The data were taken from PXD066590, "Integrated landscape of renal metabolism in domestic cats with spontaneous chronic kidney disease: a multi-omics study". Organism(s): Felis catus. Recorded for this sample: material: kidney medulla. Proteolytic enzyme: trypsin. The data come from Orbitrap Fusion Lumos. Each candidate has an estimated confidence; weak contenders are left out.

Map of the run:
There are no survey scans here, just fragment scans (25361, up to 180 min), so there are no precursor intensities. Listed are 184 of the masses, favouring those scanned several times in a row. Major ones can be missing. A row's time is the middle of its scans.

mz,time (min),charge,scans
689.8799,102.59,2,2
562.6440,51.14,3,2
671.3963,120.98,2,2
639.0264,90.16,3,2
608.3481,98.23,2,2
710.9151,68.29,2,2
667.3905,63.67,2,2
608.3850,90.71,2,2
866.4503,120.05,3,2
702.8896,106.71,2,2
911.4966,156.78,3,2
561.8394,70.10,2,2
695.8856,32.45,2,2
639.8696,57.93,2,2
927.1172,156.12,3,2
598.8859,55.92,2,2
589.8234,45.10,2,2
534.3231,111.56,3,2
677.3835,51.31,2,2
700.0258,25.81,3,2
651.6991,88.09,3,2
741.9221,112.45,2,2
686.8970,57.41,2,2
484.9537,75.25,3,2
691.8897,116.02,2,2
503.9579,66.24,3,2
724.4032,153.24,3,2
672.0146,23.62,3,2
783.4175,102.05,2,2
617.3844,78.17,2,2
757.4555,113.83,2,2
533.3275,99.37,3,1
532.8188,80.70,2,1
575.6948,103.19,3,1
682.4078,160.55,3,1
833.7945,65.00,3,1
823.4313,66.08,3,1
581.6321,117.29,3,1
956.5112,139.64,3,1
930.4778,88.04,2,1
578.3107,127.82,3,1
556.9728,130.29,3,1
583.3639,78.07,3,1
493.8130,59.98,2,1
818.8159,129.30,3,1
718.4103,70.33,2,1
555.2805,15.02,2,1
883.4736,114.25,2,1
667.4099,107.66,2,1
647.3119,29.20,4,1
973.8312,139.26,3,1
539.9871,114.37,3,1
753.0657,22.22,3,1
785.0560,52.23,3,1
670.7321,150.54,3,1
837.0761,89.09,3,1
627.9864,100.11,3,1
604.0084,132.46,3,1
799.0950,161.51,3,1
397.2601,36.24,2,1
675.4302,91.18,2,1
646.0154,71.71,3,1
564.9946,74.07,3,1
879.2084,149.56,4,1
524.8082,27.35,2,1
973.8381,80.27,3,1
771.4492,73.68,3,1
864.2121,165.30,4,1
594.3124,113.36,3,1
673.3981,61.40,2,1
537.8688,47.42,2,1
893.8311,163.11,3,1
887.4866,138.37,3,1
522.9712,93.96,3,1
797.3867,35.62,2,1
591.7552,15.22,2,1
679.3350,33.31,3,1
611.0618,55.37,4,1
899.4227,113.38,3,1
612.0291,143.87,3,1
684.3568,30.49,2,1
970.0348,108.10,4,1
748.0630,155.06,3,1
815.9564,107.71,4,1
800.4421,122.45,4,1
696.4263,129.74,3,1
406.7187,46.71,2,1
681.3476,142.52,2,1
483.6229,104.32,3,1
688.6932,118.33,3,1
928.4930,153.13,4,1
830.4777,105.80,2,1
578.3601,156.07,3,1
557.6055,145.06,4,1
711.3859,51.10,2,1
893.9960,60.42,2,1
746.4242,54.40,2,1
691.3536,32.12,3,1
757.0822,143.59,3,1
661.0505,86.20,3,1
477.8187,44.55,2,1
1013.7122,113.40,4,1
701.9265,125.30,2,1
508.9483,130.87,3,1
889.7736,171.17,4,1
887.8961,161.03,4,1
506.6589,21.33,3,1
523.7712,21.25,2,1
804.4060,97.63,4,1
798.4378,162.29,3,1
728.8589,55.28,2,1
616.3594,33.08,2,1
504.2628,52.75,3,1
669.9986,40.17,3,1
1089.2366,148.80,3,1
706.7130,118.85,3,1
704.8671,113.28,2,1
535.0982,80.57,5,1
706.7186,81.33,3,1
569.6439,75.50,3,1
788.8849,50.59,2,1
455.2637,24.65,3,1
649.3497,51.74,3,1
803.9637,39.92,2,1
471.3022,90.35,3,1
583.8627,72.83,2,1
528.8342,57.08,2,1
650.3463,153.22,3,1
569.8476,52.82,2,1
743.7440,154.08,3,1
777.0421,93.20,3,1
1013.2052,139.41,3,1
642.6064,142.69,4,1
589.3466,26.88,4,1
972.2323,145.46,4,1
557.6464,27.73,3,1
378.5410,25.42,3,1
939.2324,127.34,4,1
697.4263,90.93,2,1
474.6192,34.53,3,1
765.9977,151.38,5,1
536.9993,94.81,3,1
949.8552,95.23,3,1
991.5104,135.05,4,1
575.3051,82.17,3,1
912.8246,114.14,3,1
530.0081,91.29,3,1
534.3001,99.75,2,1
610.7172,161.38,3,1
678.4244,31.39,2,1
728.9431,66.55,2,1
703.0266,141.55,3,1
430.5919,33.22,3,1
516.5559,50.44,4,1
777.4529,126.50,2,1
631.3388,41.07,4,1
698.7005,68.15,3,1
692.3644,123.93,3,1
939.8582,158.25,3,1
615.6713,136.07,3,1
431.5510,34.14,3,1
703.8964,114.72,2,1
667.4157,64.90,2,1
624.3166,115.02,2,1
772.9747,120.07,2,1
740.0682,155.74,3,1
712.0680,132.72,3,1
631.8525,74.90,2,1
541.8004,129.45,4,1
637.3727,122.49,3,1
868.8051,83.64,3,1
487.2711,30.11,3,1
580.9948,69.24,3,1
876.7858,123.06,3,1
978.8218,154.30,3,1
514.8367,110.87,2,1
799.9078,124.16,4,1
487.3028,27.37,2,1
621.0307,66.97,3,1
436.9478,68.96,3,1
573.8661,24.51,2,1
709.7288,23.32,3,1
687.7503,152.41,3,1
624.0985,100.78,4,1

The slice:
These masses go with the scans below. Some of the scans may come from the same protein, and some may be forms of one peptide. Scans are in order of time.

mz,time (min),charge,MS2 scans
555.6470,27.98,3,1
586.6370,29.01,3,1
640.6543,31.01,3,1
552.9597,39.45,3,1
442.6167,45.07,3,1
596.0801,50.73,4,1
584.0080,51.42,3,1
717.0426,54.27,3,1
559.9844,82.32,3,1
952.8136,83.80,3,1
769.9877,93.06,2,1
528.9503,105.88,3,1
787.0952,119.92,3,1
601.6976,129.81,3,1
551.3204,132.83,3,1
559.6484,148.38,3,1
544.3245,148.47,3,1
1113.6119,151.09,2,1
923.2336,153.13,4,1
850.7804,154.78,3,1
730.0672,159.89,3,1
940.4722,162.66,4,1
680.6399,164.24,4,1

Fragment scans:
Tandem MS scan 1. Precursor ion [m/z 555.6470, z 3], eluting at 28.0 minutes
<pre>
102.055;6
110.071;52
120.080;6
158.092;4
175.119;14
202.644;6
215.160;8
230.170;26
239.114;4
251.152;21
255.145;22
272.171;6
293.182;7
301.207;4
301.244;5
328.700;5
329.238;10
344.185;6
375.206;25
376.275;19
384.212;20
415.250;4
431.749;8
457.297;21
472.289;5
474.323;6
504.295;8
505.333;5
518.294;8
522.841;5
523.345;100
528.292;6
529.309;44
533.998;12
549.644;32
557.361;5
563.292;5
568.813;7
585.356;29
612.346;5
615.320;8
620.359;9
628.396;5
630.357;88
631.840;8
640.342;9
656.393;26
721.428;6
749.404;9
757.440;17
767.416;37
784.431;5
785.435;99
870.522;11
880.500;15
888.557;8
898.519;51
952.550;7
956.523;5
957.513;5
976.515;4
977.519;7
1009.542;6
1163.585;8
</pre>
Call: (tmt)-VQQAELHTGSLPR (0.99)
From: Acetyl-CoA carboxylase 1 (ACACA, A0ABI8ACI9)
Labelled peaks: 102.055 is immonium E | 110.071 is immonium H | 158.092 is y1-17 | 175.119 is y1 | 230.170 is intact tag | 239.114 is internal HT | 251.152 is internal LH | 255.145 is y2-17 | 272.171 is y2 | 301.244 is a1 | 329.238 is b1 | 375.206 is y7-18(2+) | 384.212 is y7(2+) | 431.749 is y8-18(2+) | 457.297 is b2 | 472.289 is y4 | 518.294 is b7(2+) | 529.309 is y5 | 549.644 is parent-18(3+) | 557.361 is a3 | 568.813 is b8(2+) | 585.356 is b3 | 612.346 is y6-18 | 628.396 is a4 | 630.357 is y6 | 631.840 is b10-18(2+) | 656.393 is b4 | 749.404 is y7-18 | 757.440 is a5 | 767.416 is y7 | 785.435 is b5 | 870.522 is a6 | 880.500 is y8 | 898.519 is b6 | 1009.542 is y9

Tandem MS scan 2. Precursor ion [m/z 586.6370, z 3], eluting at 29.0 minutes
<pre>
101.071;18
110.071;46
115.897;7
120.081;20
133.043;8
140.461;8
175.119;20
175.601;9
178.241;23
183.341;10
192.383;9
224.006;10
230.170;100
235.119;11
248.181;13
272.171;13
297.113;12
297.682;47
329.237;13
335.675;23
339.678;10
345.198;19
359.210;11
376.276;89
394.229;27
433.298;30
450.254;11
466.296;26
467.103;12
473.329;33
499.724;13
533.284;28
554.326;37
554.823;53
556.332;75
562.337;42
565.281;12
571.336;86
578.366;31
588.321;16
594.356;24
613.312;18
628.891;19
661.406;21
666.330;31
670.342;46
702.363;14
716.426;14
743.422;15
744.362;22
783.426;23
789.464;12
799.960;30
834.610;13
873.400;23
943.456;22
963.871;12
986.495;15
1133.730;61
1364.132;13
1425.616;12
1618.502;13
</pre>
Call: DK(tmt)DNLC(cam)LHFNPR (0.99)
From: Galectin (LGALS1, A0ABI8A288)
Labelled peaks: 110.071 is immonium H | 120.081 is immonium F | 133.043 is immonium C(cam) | 175.119 is y1 | 230.170 is intact tag | 272.171 is y2 | 335.675 is y5(2+) | 533.284 is y4 | 588.321 is b3 | 613.312 is b8(2+) | 670.342 is y5 | 702.363 is b4 | 783.426 is y6 | 943.456 is y7

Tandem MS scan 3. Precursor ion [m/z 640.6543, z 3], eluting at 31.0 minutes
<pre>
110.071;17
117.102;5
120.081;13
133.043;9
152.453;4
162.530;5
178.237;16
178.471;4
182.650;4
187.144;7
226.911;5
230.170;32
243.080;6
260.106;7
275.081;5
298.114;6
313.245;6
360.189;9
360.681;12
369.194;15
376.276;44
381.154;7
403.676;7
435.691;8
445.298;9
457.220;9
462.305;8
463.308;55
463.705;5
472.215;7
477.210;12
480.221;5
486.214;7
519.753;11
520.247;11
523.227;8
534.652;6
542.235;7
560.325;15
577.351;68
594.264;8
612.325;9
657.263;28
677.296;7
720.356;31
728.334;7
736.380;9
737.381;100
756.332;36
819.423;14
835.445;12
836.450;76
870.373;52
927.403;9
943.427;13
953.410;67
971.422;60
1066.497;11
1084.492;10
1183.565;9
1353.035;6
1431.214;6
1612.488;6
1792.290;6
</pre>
Call: FEAHGDVNTIVC(cam)NSK(tmt) (0.99)
From: Galectin (LGALS1, A0ABI8A288)
Labelled peaks: 110.071 is immonium H | 120.081 is immonium F | 133.043 is immonium C(cam) | 230.170 is intact tag | 260.106 is internal VC(cam) | 275.081 is internal C(cam)N | 360.189 is y4-18(2+) | 360.681 is y4-17(2+) | 369.194 is y4(2+) | 376.276 is y1 | 381.154 is internal AHGD | 435.691 is b8(2+) | 445.298 is y2-18 | 463.308 is y2 | 477.210 is b9-18(2+) | 486.214 is b9(2+) | 542.235 is b5 | 560.325 is y3-17 | 577.351 is y3 | 657.263 is b6 | 720.356 is y4-17 | 728.334 is a7 | 737.381 is y4 | 756.332 is b7 | 819.423 is y5-17 | 836.450 is y5 | 870.373 is b8 | 943.427 is a9 | 953.410 is b9-18 | 971.422 is b9 | 1066.497 is b10-18 | 1183.565 is b11

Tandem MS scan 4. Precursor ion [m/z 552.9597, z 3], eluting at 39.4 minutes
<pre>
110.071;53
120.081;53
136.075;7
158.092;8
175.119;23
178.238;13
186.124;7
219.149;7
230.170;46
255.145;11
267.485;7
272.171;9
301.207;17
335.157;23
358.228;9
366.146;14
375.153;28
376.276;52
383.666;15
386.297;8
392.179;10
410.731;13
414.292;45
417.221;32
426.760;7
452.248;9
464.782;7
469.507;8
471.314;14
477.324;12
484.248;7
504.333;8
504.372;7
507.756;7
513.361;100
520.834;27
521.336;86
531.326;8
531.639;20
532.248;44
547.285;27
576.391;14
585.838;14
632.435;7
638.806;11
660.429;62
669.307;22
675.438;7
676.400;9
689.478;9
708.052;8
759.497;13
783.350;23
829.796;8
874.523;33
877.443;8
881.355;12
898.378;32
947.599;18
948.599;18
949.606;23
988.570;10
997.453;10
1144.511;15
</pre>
Call: (tmt)-ALVFVDNHDNQR (0.99)
From: Alpha-amylase (AMY2B, A0ABI7Y2T0)
Labelled peaks: 110.071 is immonium H | 120.081 is immonium F | 158.092 is y1-17 | 175.119 is y1 | 230.170 is intact tag | 301.207 is b1 | 335.157 is y5(2+) | 383.666 is y6-17(2+) | 386.297 is a2 | 392.179 is y6(2+) | 414.292 is b2 | 417.221 is y3 | 513.361 is b3 | 532.248 is y4 | 547.285 is parent-17(3+) | 632.435 is a4 | 660.429 is b4 | 669.307 is y5 | 759.497 is b5 | 783.350 is y6 | 874.523 is b6 | 881.355 is y7-17 | 898.378 is y7 | 988.570 is b7 | 997.453 is y8 | 1144.511 is y9

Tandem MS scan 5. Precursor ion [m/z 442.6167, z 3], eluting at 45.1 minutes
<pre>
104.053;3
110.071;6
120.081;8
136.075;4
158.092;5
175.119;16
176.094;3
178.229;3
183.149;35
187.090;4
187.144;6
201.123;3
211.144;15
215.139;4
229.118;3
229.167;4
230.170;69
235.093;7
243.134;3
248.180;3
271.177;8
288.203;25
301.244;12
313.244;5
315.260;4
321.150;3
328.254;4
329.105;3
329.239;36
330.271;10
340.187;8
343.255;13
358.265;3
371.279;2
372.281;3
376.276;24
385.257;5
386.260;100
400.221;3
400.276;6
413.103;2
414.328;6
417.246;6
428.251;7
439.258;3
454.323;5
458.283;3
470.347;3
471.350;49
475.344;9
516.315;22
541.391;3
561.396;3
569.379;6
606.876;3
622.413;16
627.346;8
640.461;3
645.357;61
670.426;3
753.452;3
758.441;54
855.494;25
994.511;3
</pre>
Call: unknown

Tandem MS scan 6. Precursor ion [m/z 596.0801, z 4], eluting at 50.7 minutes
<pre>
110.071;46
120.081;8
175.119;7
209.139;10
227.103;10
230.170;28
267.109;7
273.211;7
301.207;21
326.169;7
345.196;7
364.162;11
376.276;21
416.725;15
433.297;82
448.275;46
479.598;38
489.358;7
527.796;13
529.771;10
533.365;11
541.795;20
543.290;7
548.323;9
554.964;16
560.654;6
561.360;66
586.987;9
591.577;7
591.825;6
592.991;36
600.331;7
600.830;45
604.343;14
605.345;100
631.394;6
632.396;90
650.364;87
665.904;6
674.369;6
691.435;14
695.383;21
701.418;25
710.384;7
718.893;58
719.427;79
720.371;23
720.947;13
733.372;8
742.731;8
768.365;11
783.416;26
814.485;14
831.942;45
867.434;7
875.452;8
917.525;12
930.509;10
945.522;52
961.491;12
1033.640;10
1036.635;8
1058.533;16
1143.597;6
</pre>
Call: no reliable match

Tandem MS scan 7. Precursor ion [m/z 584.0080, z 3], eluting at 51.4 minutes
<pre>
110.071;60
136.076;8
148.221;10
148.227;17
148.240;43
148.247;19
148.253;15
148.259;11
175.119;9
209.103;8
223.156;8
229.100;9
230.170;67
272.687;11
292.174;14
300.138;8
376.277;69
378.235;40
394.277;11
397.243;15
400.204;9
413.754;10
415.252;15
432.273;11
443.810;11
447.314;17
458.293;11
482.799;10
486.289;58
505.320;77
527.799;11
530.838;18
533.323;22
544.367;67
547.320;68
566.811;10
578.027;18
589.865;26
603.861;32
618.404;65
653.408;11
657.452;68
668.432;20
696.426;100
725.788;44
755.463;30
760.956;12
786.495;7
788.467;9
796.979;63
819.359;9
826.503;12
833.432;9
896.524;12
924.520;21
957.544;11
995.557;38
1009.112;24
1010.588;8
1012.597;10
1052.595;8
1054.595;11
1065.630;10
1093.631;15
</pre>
Call: (tmt)-GQAPLPMAHIEK(tmt) (0.99)
From: C2 domain-containing protein (CC2D1B, A0ABI7YW08)
Labelled peaks: 110.071 is immonium H | 209.103 is internal AH | 229.100 is internal PM | 230.170 is intact tag | 300.138 is internal PMA | 376.277 is y1 | 378.235 is y4(2+) | 397.243 is b2-18 | 413.754 is y5(2+) | 415.252 is b2 | 458.293 is a3 | 486.289 is b3 | 505.320 is y2 | 527.799 is y7(2+) | 566.811 is b9(2+) | 618.404 is y3 | 668.432 is a5 | 696.426 is b5 | 755.463 is y4 | 826.503 is y5 | 896.524 is a7 | 924.520 is b7 | 957.544 is y6 | 995.557 is b8 | 1054.595 is y7

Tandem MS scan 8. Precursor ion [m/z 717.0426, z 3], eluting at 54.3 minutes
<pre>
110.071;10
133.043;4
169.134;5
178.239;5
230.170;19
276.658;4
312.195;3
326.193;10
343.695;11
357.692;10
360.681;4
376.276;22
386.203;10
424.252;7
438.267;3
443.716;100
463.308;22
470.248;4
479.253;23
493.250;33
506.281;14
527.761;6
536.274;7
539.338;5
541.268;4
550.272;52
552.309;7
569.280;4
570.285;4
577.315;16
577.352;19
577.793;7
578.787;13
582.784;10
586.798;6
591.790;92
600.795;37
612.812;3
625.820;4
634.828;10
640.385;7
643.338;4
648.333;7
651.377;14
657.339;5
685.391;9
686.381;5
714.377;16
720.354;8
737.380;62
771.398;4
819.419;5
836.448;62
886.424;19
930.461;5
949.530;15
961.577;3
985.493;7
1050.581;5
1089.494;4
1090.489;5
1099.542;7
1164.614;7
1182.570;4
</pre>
Relative to scan 3, this peptide measures about 229.16 Da heavier. Recurring here: that scan's y1, y2, y3, y4 and y5. Shifted by that mass, divided by the ion's charge: scan 3's b5 to 771.398, b6 to 886.424, b7 to 985.493, b8 to 1099.542, b8(2+) to 550.272.
Call: (tmt)-FEAHGDVNTIVC(cam)NSK(tmt) (0.99)
From: Galectin (LGALS1, A0ABI8A288)
Labelled peaks: 110.071 is immonium H | 133.043 is immonium C(cam) | 230.170 is intact tag | 357.692 is b4(2+) | 360.681 is y4-17(2+) | 376.276 is y1 | 386.203 is b5(2+) | 443.716 is b6(2+) | 463.308 is y2 | 493.250 is b7(2+) | 506.281 is b2 | 541.268 is b8-18(2+) | 550.272 is b8(2+) | 577.315 is b3 | 577.352 is y3 | 591.790 is b9-18(2+) | 600.795 is b9(2+) | 648.333 is b10-18(2+) | 657.339 is b10(2+) | 686.381 is a4 | 714.377 is b4 | 720.354 is y4-17 | 737.380 is y4 | 771.398 is b5 | 819.419 is y5-17 | 836.448 is y5 | 886.424 is b6 | 949.530 is y6 | 985.493 is b7 | 1050.581 is y7 | 1099.542 is b8 | 1164.614 is y8 | 1182.570 is b9-18

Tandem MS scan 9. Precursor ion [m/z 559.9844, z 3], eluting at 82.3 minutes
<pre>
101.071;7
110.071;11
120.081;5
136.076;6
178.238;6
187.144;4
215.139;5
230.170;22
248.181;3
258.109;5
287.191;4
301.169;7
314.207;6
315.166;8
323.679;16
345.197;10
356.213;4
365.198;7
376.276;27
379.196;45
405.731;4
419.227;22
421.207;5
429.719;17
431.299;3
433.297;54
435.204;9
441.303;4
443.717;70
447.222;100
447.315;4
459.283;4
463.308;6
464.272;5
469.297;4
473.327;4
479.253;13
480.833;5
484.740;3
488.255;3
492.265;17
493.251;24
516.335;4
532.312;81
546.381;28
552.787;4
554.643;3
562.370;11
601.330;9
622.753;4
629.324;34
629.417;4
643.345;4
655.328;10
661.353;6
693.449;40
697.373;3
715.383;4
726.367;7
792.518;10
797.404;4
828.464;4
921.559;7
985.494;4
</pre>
Call: (tmt)-DFHQEVFLGK(tmt) (0.99)
From: 45 kDa calcium-binding protein (SDF4, A0ABI7Z9B6)
Labelled peaks: 101.071 is immonium Q | 110.071 is immonium H | 120.081 is immonium F | 230.170 is intact tag | 258.109 is internal QE | 315.166 is b3(2+) | 345.197 is b1 | 376.276 is y1 | 379.196 is b4(2+) | 433.297 is y2 | 435.204 is b5-17(2+) | 443.717 is b5(2+) | 464.272 is a2 | 484.740 is b6-17(2+) | 492.265 is b2 | 493.251 is b6(2+) | 546.381 is y3 | 601.330 is a3 | 629.324 is b3 | 693.449 is y4 | 792.518 is y5 | 921.559 is y6 | 985.494 is b6

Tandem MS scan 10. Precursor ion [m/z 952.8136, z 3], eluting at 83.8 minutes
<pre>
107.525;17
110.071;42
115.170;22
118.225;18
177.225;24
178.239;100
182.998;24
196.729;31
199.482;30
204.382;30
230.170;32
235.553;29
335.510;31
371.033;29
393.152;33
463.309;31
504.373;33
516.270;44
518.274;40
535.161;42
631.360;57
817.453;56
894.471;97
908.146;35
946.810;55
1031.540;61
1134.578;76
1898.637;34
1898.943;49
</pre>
Call: (tmt)-SSNLSVTTDFSESLQHSNTESK(tmt) (0.90)
From: LIM domain 7 (LMO7, A0ABI7W0H4)
Labelled peaks: 110.071 is immonium H | 230.170 is intact tag | 463.309 is y2 | 516.270 is y7(2+) | 518.274 is b3 | 631.360 is b4 | 817.453 is b6 | 894.471 is y6 | 946.810 is parent-18(3+) | 1031.540 is y7 | 1134.578 is b9

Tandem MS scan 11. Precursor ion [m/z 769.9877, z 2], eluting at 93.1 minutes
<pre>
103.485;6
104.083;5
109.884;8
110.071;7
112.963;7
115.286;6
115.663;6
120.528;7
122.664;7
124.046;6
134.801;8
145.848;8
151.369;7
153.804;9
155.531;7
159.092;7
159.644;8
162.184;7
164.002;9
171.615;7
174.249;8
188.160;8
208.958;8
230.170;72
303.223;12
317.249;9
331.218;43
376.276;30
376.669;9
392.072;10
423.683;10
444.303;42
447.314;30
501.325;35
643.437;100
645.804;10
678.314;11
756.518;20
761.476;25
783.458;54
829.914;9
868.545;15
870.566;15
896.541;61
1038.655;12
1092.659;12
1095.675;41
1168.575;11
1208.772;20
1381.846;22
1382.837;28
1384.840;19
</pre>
Call: (tmt)-TLGPANLPVAK(tmt) (0.99)
From: Angiotensin-converting enzyme (ACE, A0ABI7Z7Y4)
Labelled peaks: 230.170 is intact tag | 303.223 is a1 | 331.218 is b1 | 376.276 is y1 | 444.303 is b2 | 447.314 is y2 | 501.325 is b3 | 643.437 is y4 | 756.518 is y5 | 761.476 is parent-17(2+) | 783.458 is b6 | 868.545 is a7 | 870.566 is y6 | 896.541 is b7 | 1038.655 is y8 | 1092.659 is b9 | 1095.675 is y9

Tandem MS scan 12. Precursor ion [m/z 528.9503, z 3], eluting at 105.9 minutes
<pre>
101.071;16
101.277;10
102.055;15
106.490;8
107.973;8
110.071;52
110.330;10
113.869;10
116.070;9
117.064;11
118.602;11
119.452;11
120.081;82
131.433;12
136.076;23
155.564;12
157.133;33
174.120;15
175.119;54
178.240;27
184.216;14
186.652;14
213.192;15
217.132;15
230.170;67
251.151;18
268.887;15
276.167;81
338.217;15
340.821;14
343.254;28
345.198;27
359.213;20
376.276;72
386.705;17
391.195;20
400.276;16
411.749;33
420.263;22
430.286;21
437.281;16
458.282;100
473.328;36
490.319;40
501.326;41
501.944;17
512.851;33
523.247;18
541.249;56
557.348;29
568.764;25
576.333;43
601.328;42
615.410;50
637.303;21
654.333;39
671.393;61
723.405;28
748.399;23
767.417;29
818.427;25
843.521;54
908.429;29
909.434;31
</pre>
Call: (tmt)-DIVNM(ox)LLNHDR (0.99)
From: Alpha-1,4 glucan phosphorylase (PYGL, A0ABI7VWS2)
Labelled peaks: 110.071 is immonium H | 175.119 is y1 | 230.170 is intact tag | 345.198 is b1 | 430.286 is a2 | 458.282 is b2 | 541.249 is y4 | 557.348 is b3 | 637.303 is y5-17 | 654.333 is y5 | 671.393 is b4 | 767.417 is y6 | 818.427 is b5

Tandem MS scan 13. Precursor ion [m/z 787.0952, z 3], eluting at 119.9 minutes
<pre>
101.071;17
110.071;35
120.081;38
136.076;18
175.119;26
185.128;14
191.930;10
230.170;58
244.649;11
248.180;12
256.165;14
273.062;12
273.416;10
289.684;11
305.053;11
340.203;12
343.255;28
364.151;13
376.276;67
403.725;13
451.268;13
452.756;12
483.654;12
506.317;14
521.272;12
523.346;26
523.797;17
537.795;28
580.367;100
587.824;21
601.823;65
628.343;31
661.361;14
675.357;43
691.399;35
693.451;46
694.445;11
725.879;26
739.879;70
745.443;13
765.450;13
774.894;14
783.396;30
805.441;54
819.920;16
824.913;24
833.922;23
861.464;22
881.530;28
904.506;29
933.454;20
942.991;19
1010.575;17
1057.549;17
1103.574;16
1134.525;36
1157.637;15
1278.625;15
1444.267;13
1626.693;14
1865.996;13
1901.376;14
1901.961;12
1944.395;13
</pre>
Call: (tmt)-IRPGEYEQFESTIGFK(tmt) (0.99)
From: FERM domain-containing protein (EPB41L1, A0ABI7ZQX0)
Labelled peaks: 101.071 is immonium Q | 120.081 is immonium F | 136.076 is immonium Y | 230.170 is intact tag | 343.255 is b1 | 364.151 is internal FES | 376.276 is y1 | 506.317 is y2-17 | 523.346 is y2 | 537.795 is b7(2+) | 580.367 is y3 | 601.823 is b8(2+) | 675.357 is b9(2+) | 693.451 is y4 | 739.879 is b10(2+) | 765.450 is b5-17 | 783.396 is b11(2+) | 824.913 is b12-18(2+) | 833.922 is b12(2+) | 881.530 is y6 | 1010.575 is y7 | 1057.549 is b7-17 | 1157.637 is y8

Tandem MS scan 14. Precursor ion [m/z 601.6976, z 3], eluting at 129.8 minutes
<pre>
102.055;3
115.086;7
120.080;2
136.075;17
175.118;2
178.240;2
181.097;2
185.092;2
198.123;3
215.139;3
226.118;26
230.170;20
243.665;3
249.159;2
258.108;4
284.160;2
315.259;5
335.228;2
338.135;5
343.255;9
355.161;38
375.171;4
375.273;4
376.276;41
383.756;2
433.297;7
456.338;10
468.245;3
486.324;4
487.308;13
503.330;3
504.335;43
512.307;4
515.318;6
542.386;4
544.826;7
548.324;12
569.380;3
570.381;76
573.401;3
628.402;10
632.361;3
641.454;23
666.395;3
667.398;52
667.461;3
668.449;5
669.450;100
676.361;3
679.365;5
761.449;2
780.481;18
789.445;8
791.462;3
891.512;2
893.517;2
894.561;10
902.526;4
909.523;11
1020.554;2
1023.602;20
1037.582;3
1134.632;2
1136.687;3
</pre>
Call: (tmt)-ILNVPQELYQK(tmt) (0.99)
From: Acetyl-CoA carboxylase 1 (ACACA, A0ABI8ACI9)
Labelled peaks: 102.055 is immonium E | 136.075 is immonium Y | 198.123 is internal PQ-28 | 226.118 is internal PQ | 230.170 is intact tag | 258.108 is internal QE | 315.259 is a1 | 343.255 is b1 | 355.161 is internal PQE | 376.276 is y1 | 456.338 is b2 | 468.245 is internal PQEL | 486.324 is y2-18 | 487.308 is y2-17 | 504.335 is y2 | 542.386 is a3 | 570.381 is b3 | 641.454 is a4 | 667.398 is y3 | 669.450 is b4 | 780.481 is y4 | 891.512 is y5-18 | 894.561 is b6 | 909.523 is y5 | 1020.554 is y6-17 | 1023.602 is b7 | 1037.582 is y6 | 1134.632 is y7 | 1136.687 is b8

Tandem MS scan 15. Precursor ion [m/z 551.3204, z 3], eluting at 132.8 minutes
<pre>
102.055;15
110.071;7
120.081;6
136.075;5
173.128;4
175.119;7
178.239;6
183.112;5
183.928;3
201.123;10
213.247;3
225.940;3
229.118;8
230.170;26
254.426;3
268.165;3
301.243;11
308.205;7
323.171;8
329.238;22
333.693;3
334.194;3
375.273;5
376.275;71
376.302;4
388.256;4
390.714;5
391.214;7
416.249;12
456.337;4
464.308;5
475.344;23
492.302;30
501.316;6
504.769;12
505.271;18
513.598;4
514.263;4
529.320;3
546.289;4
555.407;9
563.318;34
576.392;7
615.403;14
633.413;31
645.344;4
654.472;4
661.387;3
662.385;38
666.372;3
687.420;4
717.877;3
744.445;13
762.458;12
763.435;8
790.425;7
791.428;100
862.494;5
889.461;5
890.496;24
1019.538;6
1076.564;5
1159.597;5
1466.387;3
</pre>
Call: (tmt)-WFVEVEGTVK(tmt) (0.99)
From: Acetyl-CoA carboxylase 1 (ACACA, A0ABI8ACI9)
Labelled peaks: 102.055 is immonium E | 120.081 is immonium F | 173.128 is internal TV-28 | 183.112 is internal TV-18 | 201.123 is internal TV | 229.118 is internal VE | 230.170 is intact tag | 308.205 is y4-18(2+) | 376.275 is y1 | 388.256 is a1 | 416.249 is b1 | 475.344 is y2 | 563.318 is b2 | 576.392 is y3 | 615.403 is y4-18 | 633.413 is y4 | 662.385 is b3 | 744.445 is y5-18 | 762.458 is y5 | 763.435 is a4 | 791.428 is b4 | 890.496 is b5 | 1019.538 is b6 | 1076.564 is b7 | 1159.597 is b8-18

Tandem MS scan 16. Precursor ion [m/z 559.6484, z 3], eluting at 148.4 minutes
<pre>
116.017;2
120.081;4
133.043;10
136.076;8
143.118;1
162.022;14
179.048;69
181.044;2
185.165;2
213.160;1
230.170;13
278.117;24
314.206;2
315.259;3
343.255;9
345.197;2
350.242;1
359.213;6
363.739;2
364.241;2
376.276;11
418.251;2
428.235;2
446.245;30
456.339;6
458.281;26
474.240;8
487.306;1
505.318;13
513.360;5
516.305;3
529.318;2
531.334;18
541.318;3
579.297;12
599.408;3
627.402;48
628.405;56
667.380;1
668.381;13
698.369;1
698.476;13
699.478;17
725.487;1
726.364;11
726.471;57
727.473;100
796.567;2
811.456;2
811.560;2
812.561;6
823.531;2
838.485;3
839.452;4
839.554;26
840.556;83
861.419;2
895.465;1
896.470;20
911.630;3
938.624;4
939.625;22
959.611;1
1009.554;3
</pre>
Call: (tmt)-FSDFLGLYEK(tmt) (0.90)
From: Sorting nexin-1 (SNX1, A0ABI8A4Z1)
Labelled peaks: 120.081 is immonium F | 136.076 is immonium Y | 230.170 is intact tag | 376.276 is y1 | 487.306 is y2-18 | 505.318 is y2 | 579.297 is b3 | 668.381 is y3 | 698.369 is a4 | 726.364 is b4 | 811.456 is a5 | 838.485 is y5 | 839.452 is b5 | 896.470 is b6 | 1009.554 is b7

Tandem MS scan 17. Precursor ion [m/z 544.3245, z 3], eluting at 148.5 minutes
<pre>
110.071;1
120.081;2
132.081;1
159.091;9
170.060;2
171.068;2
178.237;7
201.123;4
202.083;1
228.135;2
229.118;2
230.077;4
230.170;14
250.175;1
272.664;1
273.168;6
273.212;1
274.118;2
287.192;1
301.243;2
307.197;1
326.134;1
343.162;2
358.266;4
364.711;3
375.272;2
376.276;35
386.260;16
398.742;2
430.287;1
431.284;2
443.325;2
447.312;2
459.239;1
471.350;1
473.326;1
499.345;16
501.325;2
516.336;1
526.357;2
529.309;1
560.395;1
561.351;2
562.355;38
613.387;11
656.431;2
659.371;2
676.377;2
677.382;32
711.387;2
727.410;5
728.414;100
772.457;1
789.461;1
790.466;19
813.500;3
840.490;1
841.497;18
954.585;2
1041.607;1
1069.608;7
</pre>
Call: (tmt)-GVINDILDWK(tmt) (0.99)
From: Acetyl-CoA carboxylase 1 (ACACA, A0ABI8ACI9)
Labelled peaks: 159.091 is immonium W | 201.123 is internal DI-28 | 202.083 is internal ND-28 | 228.135 is internal IN | 229.118 is internal DI | 230.077 is internal ND | 230.170 is intact tag | 273.168 is y2-17(2+) | 287.192 is b1 | 343.162 is internal IND | 358.266 is a2 | 376.276 is y1 | 386.260 is b2 | 471.350 is a3 | 499.345 is b3 | 562.355 is y2 | 613.387 is b4 | 659.371 is y3-18 | 677.382 is y3 | 711.387 is b5-17 | 728.414 is b5 | 772.457 is y4-18 | 790.466 is y4 | 813.500 is a6 | 841.497 is b6 | 954.585 is b7 | 1069.608 is b8

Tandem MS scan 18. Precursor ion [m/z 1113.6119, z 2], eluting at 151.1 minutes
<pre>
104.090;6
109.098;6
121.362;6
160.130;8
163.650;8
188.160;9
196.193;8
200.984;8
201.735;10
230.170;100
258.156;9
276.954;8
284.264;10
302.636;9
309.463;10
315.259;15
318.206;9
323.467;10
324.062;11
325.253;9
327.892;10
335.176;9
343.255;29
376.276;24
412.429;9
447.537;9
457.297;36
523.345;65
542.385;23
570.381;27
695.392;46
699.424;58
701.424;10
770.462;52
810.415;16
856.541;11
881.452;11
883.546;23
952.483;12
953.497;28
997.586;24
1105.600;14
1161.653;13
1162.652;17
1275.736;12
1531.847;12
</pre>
Call: (tmt)-LNLEAINYLAADGDFK(tmt) at M+1 (0.98)
From: Galectin (LGALS1, A0ABI8A288)
Labelled peaks: 230.170 is intact tag | 315.259 is a1 | 343.255 is b1 | 376.276 is y1 | 457.297 is b2 | 523.345 is y2 | 542.385 is a3 | 570.381 is b3 | 695.392 is y4 | 699.424 is b4 | 770.462 is b5 | 810.415 is y5 | 881.452 is y6 | 883.546 is b6 | 997.586 is b7

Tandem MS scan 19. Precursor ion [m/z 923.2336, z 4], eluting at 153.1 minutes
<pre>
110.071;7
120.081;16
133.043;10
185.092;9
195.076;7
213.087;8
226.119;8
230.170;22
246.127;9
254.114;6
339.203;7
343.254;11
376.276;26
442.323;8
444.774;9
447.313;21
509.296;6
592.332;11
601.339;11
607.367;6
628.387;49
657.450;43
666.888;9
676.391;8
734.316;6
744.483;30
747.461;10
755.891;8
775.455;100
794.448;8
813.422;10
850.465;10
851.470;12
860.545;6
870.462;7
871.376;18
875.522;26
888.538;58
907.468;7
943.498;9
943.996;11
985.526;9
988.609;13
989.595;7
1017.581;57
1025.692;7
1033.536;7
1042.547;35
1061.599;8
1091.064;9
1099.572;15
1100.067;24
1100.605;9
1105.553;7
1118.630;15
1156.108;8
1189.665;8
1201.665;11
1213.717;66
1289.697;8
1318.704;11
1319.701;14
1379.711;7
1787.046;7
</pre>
Call: (tmt)-LVGEFLETTC(cam)INPTFIC(cam)DHPQIMSPLAK(tmt) (0.99)
From: Lysine--tRNA ligase (KARS1, A0ABI7W7T6)
Labelled peaks: 110.071 is immonium H | 120.081 is immonium F | 133.043 is immonium C(cam) | 185.092 is internal SP | 226.119 is internal PQ | 230.170 is intact tag | 339.203 is internal PQI | 343.254 is b1 | 376.276 is y1 | 442.323 is b2 | 447.313 is y2 | 607.367 is y9(2+) | 628.387 is b4 | 657.450 is y4 | 666.888 is y10-18(2+) | 734.316 is internal PTFIC(cam)D | 744.483 is y5 | 747.461 is a5 | 775.455 is b5 | 813.422 is y12(2+) | 860.545 is a6 | 875.522 is y6 | 888.538 is b6 | 943.498 is y14(2+) | 943.996 is y14(2+) iso1 | 988.609 is y7 | 1017.581 is b7 | 1033.536 is y16-18(2+) | 1042.547 is y16(2+) | 1091.064 is y17-17(2+) | 1099.572 is y17(2+) | 1100.067 is y17(2+) iso1 | 1118.630 is b8 | 1156.108 is y18(2+) | 1201.665 is b9-18 | 1213.717 is y9 | 1379.711 is b10

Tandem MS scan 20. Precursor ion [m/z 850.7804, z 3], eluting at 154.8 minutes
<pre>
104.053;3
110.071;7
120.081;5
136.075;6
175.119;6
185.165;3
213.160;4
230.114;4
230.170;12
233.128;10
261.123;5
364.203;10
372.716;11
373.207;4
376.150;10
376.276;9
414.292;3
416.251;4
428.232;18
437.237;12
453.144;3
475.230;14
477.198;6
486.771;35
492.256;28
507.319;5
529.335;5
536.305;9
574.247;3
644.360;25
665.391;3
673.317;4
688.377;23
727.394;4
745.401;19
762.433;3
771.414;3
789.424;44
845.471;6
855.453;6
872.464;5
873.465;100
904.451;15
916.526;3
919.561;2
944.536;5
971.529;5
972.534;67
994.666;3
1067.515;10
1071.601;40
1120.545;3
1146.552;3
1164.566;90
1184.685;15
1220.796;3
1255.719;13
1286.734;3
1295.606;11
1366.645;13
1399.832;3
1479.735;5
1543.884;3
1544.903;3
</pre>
Call: (tmt)-WLDTQVVLAMPYDTPVPGYR (0.99)
From: Alpha-1,4 glucan phosphorylase (PYGL, A0ABI7VWS2)
Labelled peaks: 104.053 is immonium M | 136.075 is immonium Y | 175.119 is y1 | 185.165 is internal VL-28 | 213.160 is internal VL | 230.114 is internal TQ | 230.170 is intact tag | 233.128 is internal PY-28 | 261.123 is internal PY | 376.150 is internal PYD | 416.251 is b1 | 475.230 is y4-17 | 477.198 is internal PYDT | 492.256 is y4 | 529.335 is b2 | 574.247 is internal PYDTP | 644.360 is b3 | 673.317 is internal PYDTPV | 688.377 is y6 | 727.394 is b4-18 | 745.401 is b4 | 771.414 is y7-18 | 789.424 is y7 | 845.471 is a5 | 855.453 is b5-18 | 873.465 is b5 | 904.451 is y8 | 944.536 is a6 | 972.534 is b6 | 1067.515 is y9 | 1071.601 is b7 | 1146.552 is y10-18 | 1164.566 is y10 | 1184.685 is b8 | 1255.719 is b9 | 1295.606 is y11 | 1366.645 is y12 | 1479.735 is y13

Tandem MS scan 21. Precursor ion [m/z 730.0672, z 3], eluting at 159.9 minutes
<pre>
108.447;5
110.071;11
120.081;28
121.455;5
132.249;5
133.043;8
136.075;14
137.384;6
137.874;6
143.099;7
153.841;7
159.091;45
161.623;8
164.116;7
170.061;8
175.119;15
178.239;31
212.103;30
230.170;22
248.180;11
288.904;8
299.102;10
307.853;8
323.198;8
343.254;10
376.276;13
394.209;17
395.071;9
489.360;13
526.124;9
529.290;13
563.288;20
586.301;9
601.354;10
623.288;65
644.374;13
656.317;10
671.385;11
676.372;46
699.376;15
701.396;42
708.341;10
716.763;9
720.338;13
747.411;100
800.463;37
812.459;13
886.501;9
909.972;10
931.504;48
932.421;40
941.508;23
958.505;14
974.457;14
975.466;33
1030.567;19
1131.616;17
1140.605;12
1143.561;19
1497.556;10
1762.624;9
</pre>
Call: (tmt)-MMAIAPNVTVMVGELVGAR (0.99)
From: Nop domain-containing protein (NOP58, A0ABI7ZJD9)
Labelled peaks: 175.119 is y1 | 230.170 is intact tag | 563.288 is b3 | 644.374 is y6 | 676.372 is b4 | 701.396 is y7 | 747.411 is b5 | 800.463 is y8 | 931.504 is y9 | 958.505 is b7 | 1030.567 is y10 | 1131.616 is y11 | 1140.605 is b9-18

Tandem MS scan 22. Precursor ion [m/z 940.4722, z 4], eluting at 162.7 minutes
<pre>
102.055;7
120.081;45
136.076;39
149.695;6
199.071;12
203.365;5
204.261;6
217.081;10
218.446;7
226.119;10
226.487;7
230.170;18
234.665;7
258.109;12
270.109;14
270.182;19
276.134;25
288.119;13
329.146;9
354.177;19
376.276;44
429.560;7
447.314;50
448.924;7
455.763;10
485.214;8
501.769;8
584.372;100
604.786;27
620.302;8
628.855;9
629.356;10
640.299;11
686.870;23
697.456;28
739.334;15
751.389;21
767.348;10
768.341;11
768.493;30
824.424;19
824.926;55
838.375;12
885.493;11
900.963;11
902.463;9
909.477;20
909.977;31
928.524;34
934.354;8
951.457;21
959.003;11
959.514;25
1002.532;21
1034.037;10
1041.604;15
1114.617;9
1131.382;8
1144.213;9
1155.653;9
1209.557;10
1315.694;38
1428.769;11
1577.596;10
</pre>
Call: FQSSAVM(ox)ALQEASEAYLVGLFEDTNLC(cam)AIHAK(tmt) (0.99)
From: a variant or close relative of Core Histone H2A/H2B/H3 domain-containing protein (A0ABI7YTW4)
Labelled peaks: 102.055 is immonium E | 120.081 is immonium F | 136.076 is immonium Y | 199.071 is internal SE-18 | 217.081 is internal SE | 230.170 is intact tag | 258.109 is internal QE | 270.109 is internal EAS-18 | 270.182 is internal LVG | 276.134 is b2 | 288.119 is internal EAS | 329.146 is internal QEA | 376.276 is y1 | 447.314 is y2 | 584.372 is y3 | 620.302 is b6 | 628.855 is y9(2+) | 629.356 is y9(2+) iso1 | 697.456 is y4 | 768.493 is y5 | 824.424 is y12(2+) | 838.375 is b8 | 900.963 is y14-17(2+) | 909.477 is y14(2+) | 909.977 is y14(2+) iso1 | 928.524 is y6 | 951.457 is b9 | 959.003 is y15(2+) | 959.514 is y15(2+) iso1 | 1041.604 is y7 | 1155.653 is y8

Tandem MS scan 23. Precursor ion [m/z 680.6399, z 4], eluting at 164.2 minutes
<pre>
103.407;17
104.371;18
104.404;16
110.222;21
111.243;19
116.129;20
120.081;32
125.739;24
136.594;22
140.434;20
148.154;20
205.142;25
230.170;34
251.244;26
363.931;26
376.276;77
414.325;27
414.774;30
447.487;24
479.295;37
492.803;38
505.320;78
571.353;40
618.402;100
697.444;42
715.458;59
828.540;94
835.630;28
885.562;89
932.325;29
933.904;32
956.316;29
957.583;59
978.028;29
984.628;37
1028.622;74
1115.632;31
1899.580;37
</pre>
Call: (tmt)-LVVSSLEALESC(cam)FAVGPIIEK(tmt) (0.99)
From: UBR-type domain-containing protein (UBR4, A0ABI7ZK53)
Labelled peaks: 120.081 is immonium F | 230.170 is intact tag | 376.276 is y1 | 414.325 is a2 | 414.774 is y5(2+) | 505.320 is y2 | 618.402 is y3 | 697.444 is b5-18 | 715.458 is b5 | 828.540 is b6 | 885.562 is y6 | 957.583 is b7 | 984.628 is y7 | 1028.622 is b8

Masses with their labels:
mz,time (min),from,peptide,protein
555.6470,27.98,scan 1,(tmt)-VQQAELHTGSLPR,ACACA
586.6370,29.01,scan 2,DK(tmt)DNLC(cam)LHFNPR,LGALS1
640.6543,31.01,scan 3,FEAHGDVNTIVC(cam)NSK(tmt),LGALS1
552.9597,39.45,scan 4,(tmt)-ALVFVDNHDNQR,AMY2B
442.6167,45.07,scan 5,unknown,-
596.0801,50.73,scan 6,unknown,-
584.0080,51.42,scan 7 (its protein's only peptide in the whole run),(tmt)-GQAPLPMAHIEK(tmt),CC2D1B (rests on one peptide)
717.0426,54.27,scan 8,(tmt)-FEAHGDVNTIVC(cam)NSK(tmt),LGALS1
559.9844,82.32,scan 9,(tmt)-DFHQEVFLGK(tmt),SDF4
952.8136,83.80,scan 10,(tmt)-SSNLSVTTDFSESLQHSNTESK(tmt),LMO7
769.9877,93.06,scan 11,(tmt)-TLGPANLPVAK(tmt),ACE
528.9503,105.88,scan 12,(tmt)-DIVNM(ox)LLNHDR,PYGL
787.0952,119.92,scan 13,(tmt)-IRPGEYEQFESTIGFK(tmt),EPB41L1
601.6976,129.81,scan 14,(tmt)-ILNVPQELYQK(tmt),ACACA
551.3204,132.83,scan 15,(tmt)-WFVEVEGTVK(tmt),ACACA
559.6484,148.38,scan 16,(tmt)-FSDFLGLYEK(tmt),SNX1
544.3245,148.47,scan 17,(tmt)-GVINDILDWK(tmt),ACACA
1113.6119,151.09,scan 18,(tmt)-LNLEAINYLAADGDFK(tmt) at M+1,LGALS1
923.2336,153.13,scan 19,(tmt)-LVGEFLETTC(cam)INPTFIC(cam)DHPQIMSPLAK(tmt),KARS1
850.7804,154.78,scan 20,(tmt)-WLDTQVVLAMPYDTPVPGYR,PYGL
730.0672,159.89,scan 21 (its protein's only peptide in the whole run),(tmt)-MMAIAPNVTVMVGELVGAR,NOP58 (rests on one peptide)
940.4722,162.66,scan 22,FQSSAVM(ox)ALQEASEAYLVGLFEDTNLC(cam)AIHAK(tmt),a variant or close relative of Core Histone H2A/H2B/H3 domain-containing protein (A0ABI7YTW4)
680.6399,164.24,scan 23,(tmt)-LVVSSLEALESC(cam)FAVGPIIEK(tmt),UBR4

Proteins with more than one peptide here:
- Scans 1, 14, 15 and 17: 4 peptides of Acetyl-CoA carboxylase 1 (ACACA, A0ABI8ACI9). These scans cover residues 317-327, 865-877, 2239-2248 and 2290-2299 of its 2385 residues.
- Scans 2, 3, 8 and 18: 3 peptides of Galectin (LGALS1, A0ABI8A288). These scans cover residues 61-87 and 136-151 of its 158 residues.
- Scans 12 and 20: 2 peptides of Alpha-1,4 glucan phosphorylase (PYGL, A0ABI7VWS2). These scans cover residues 246-265 and 791-801 of its 873 residues.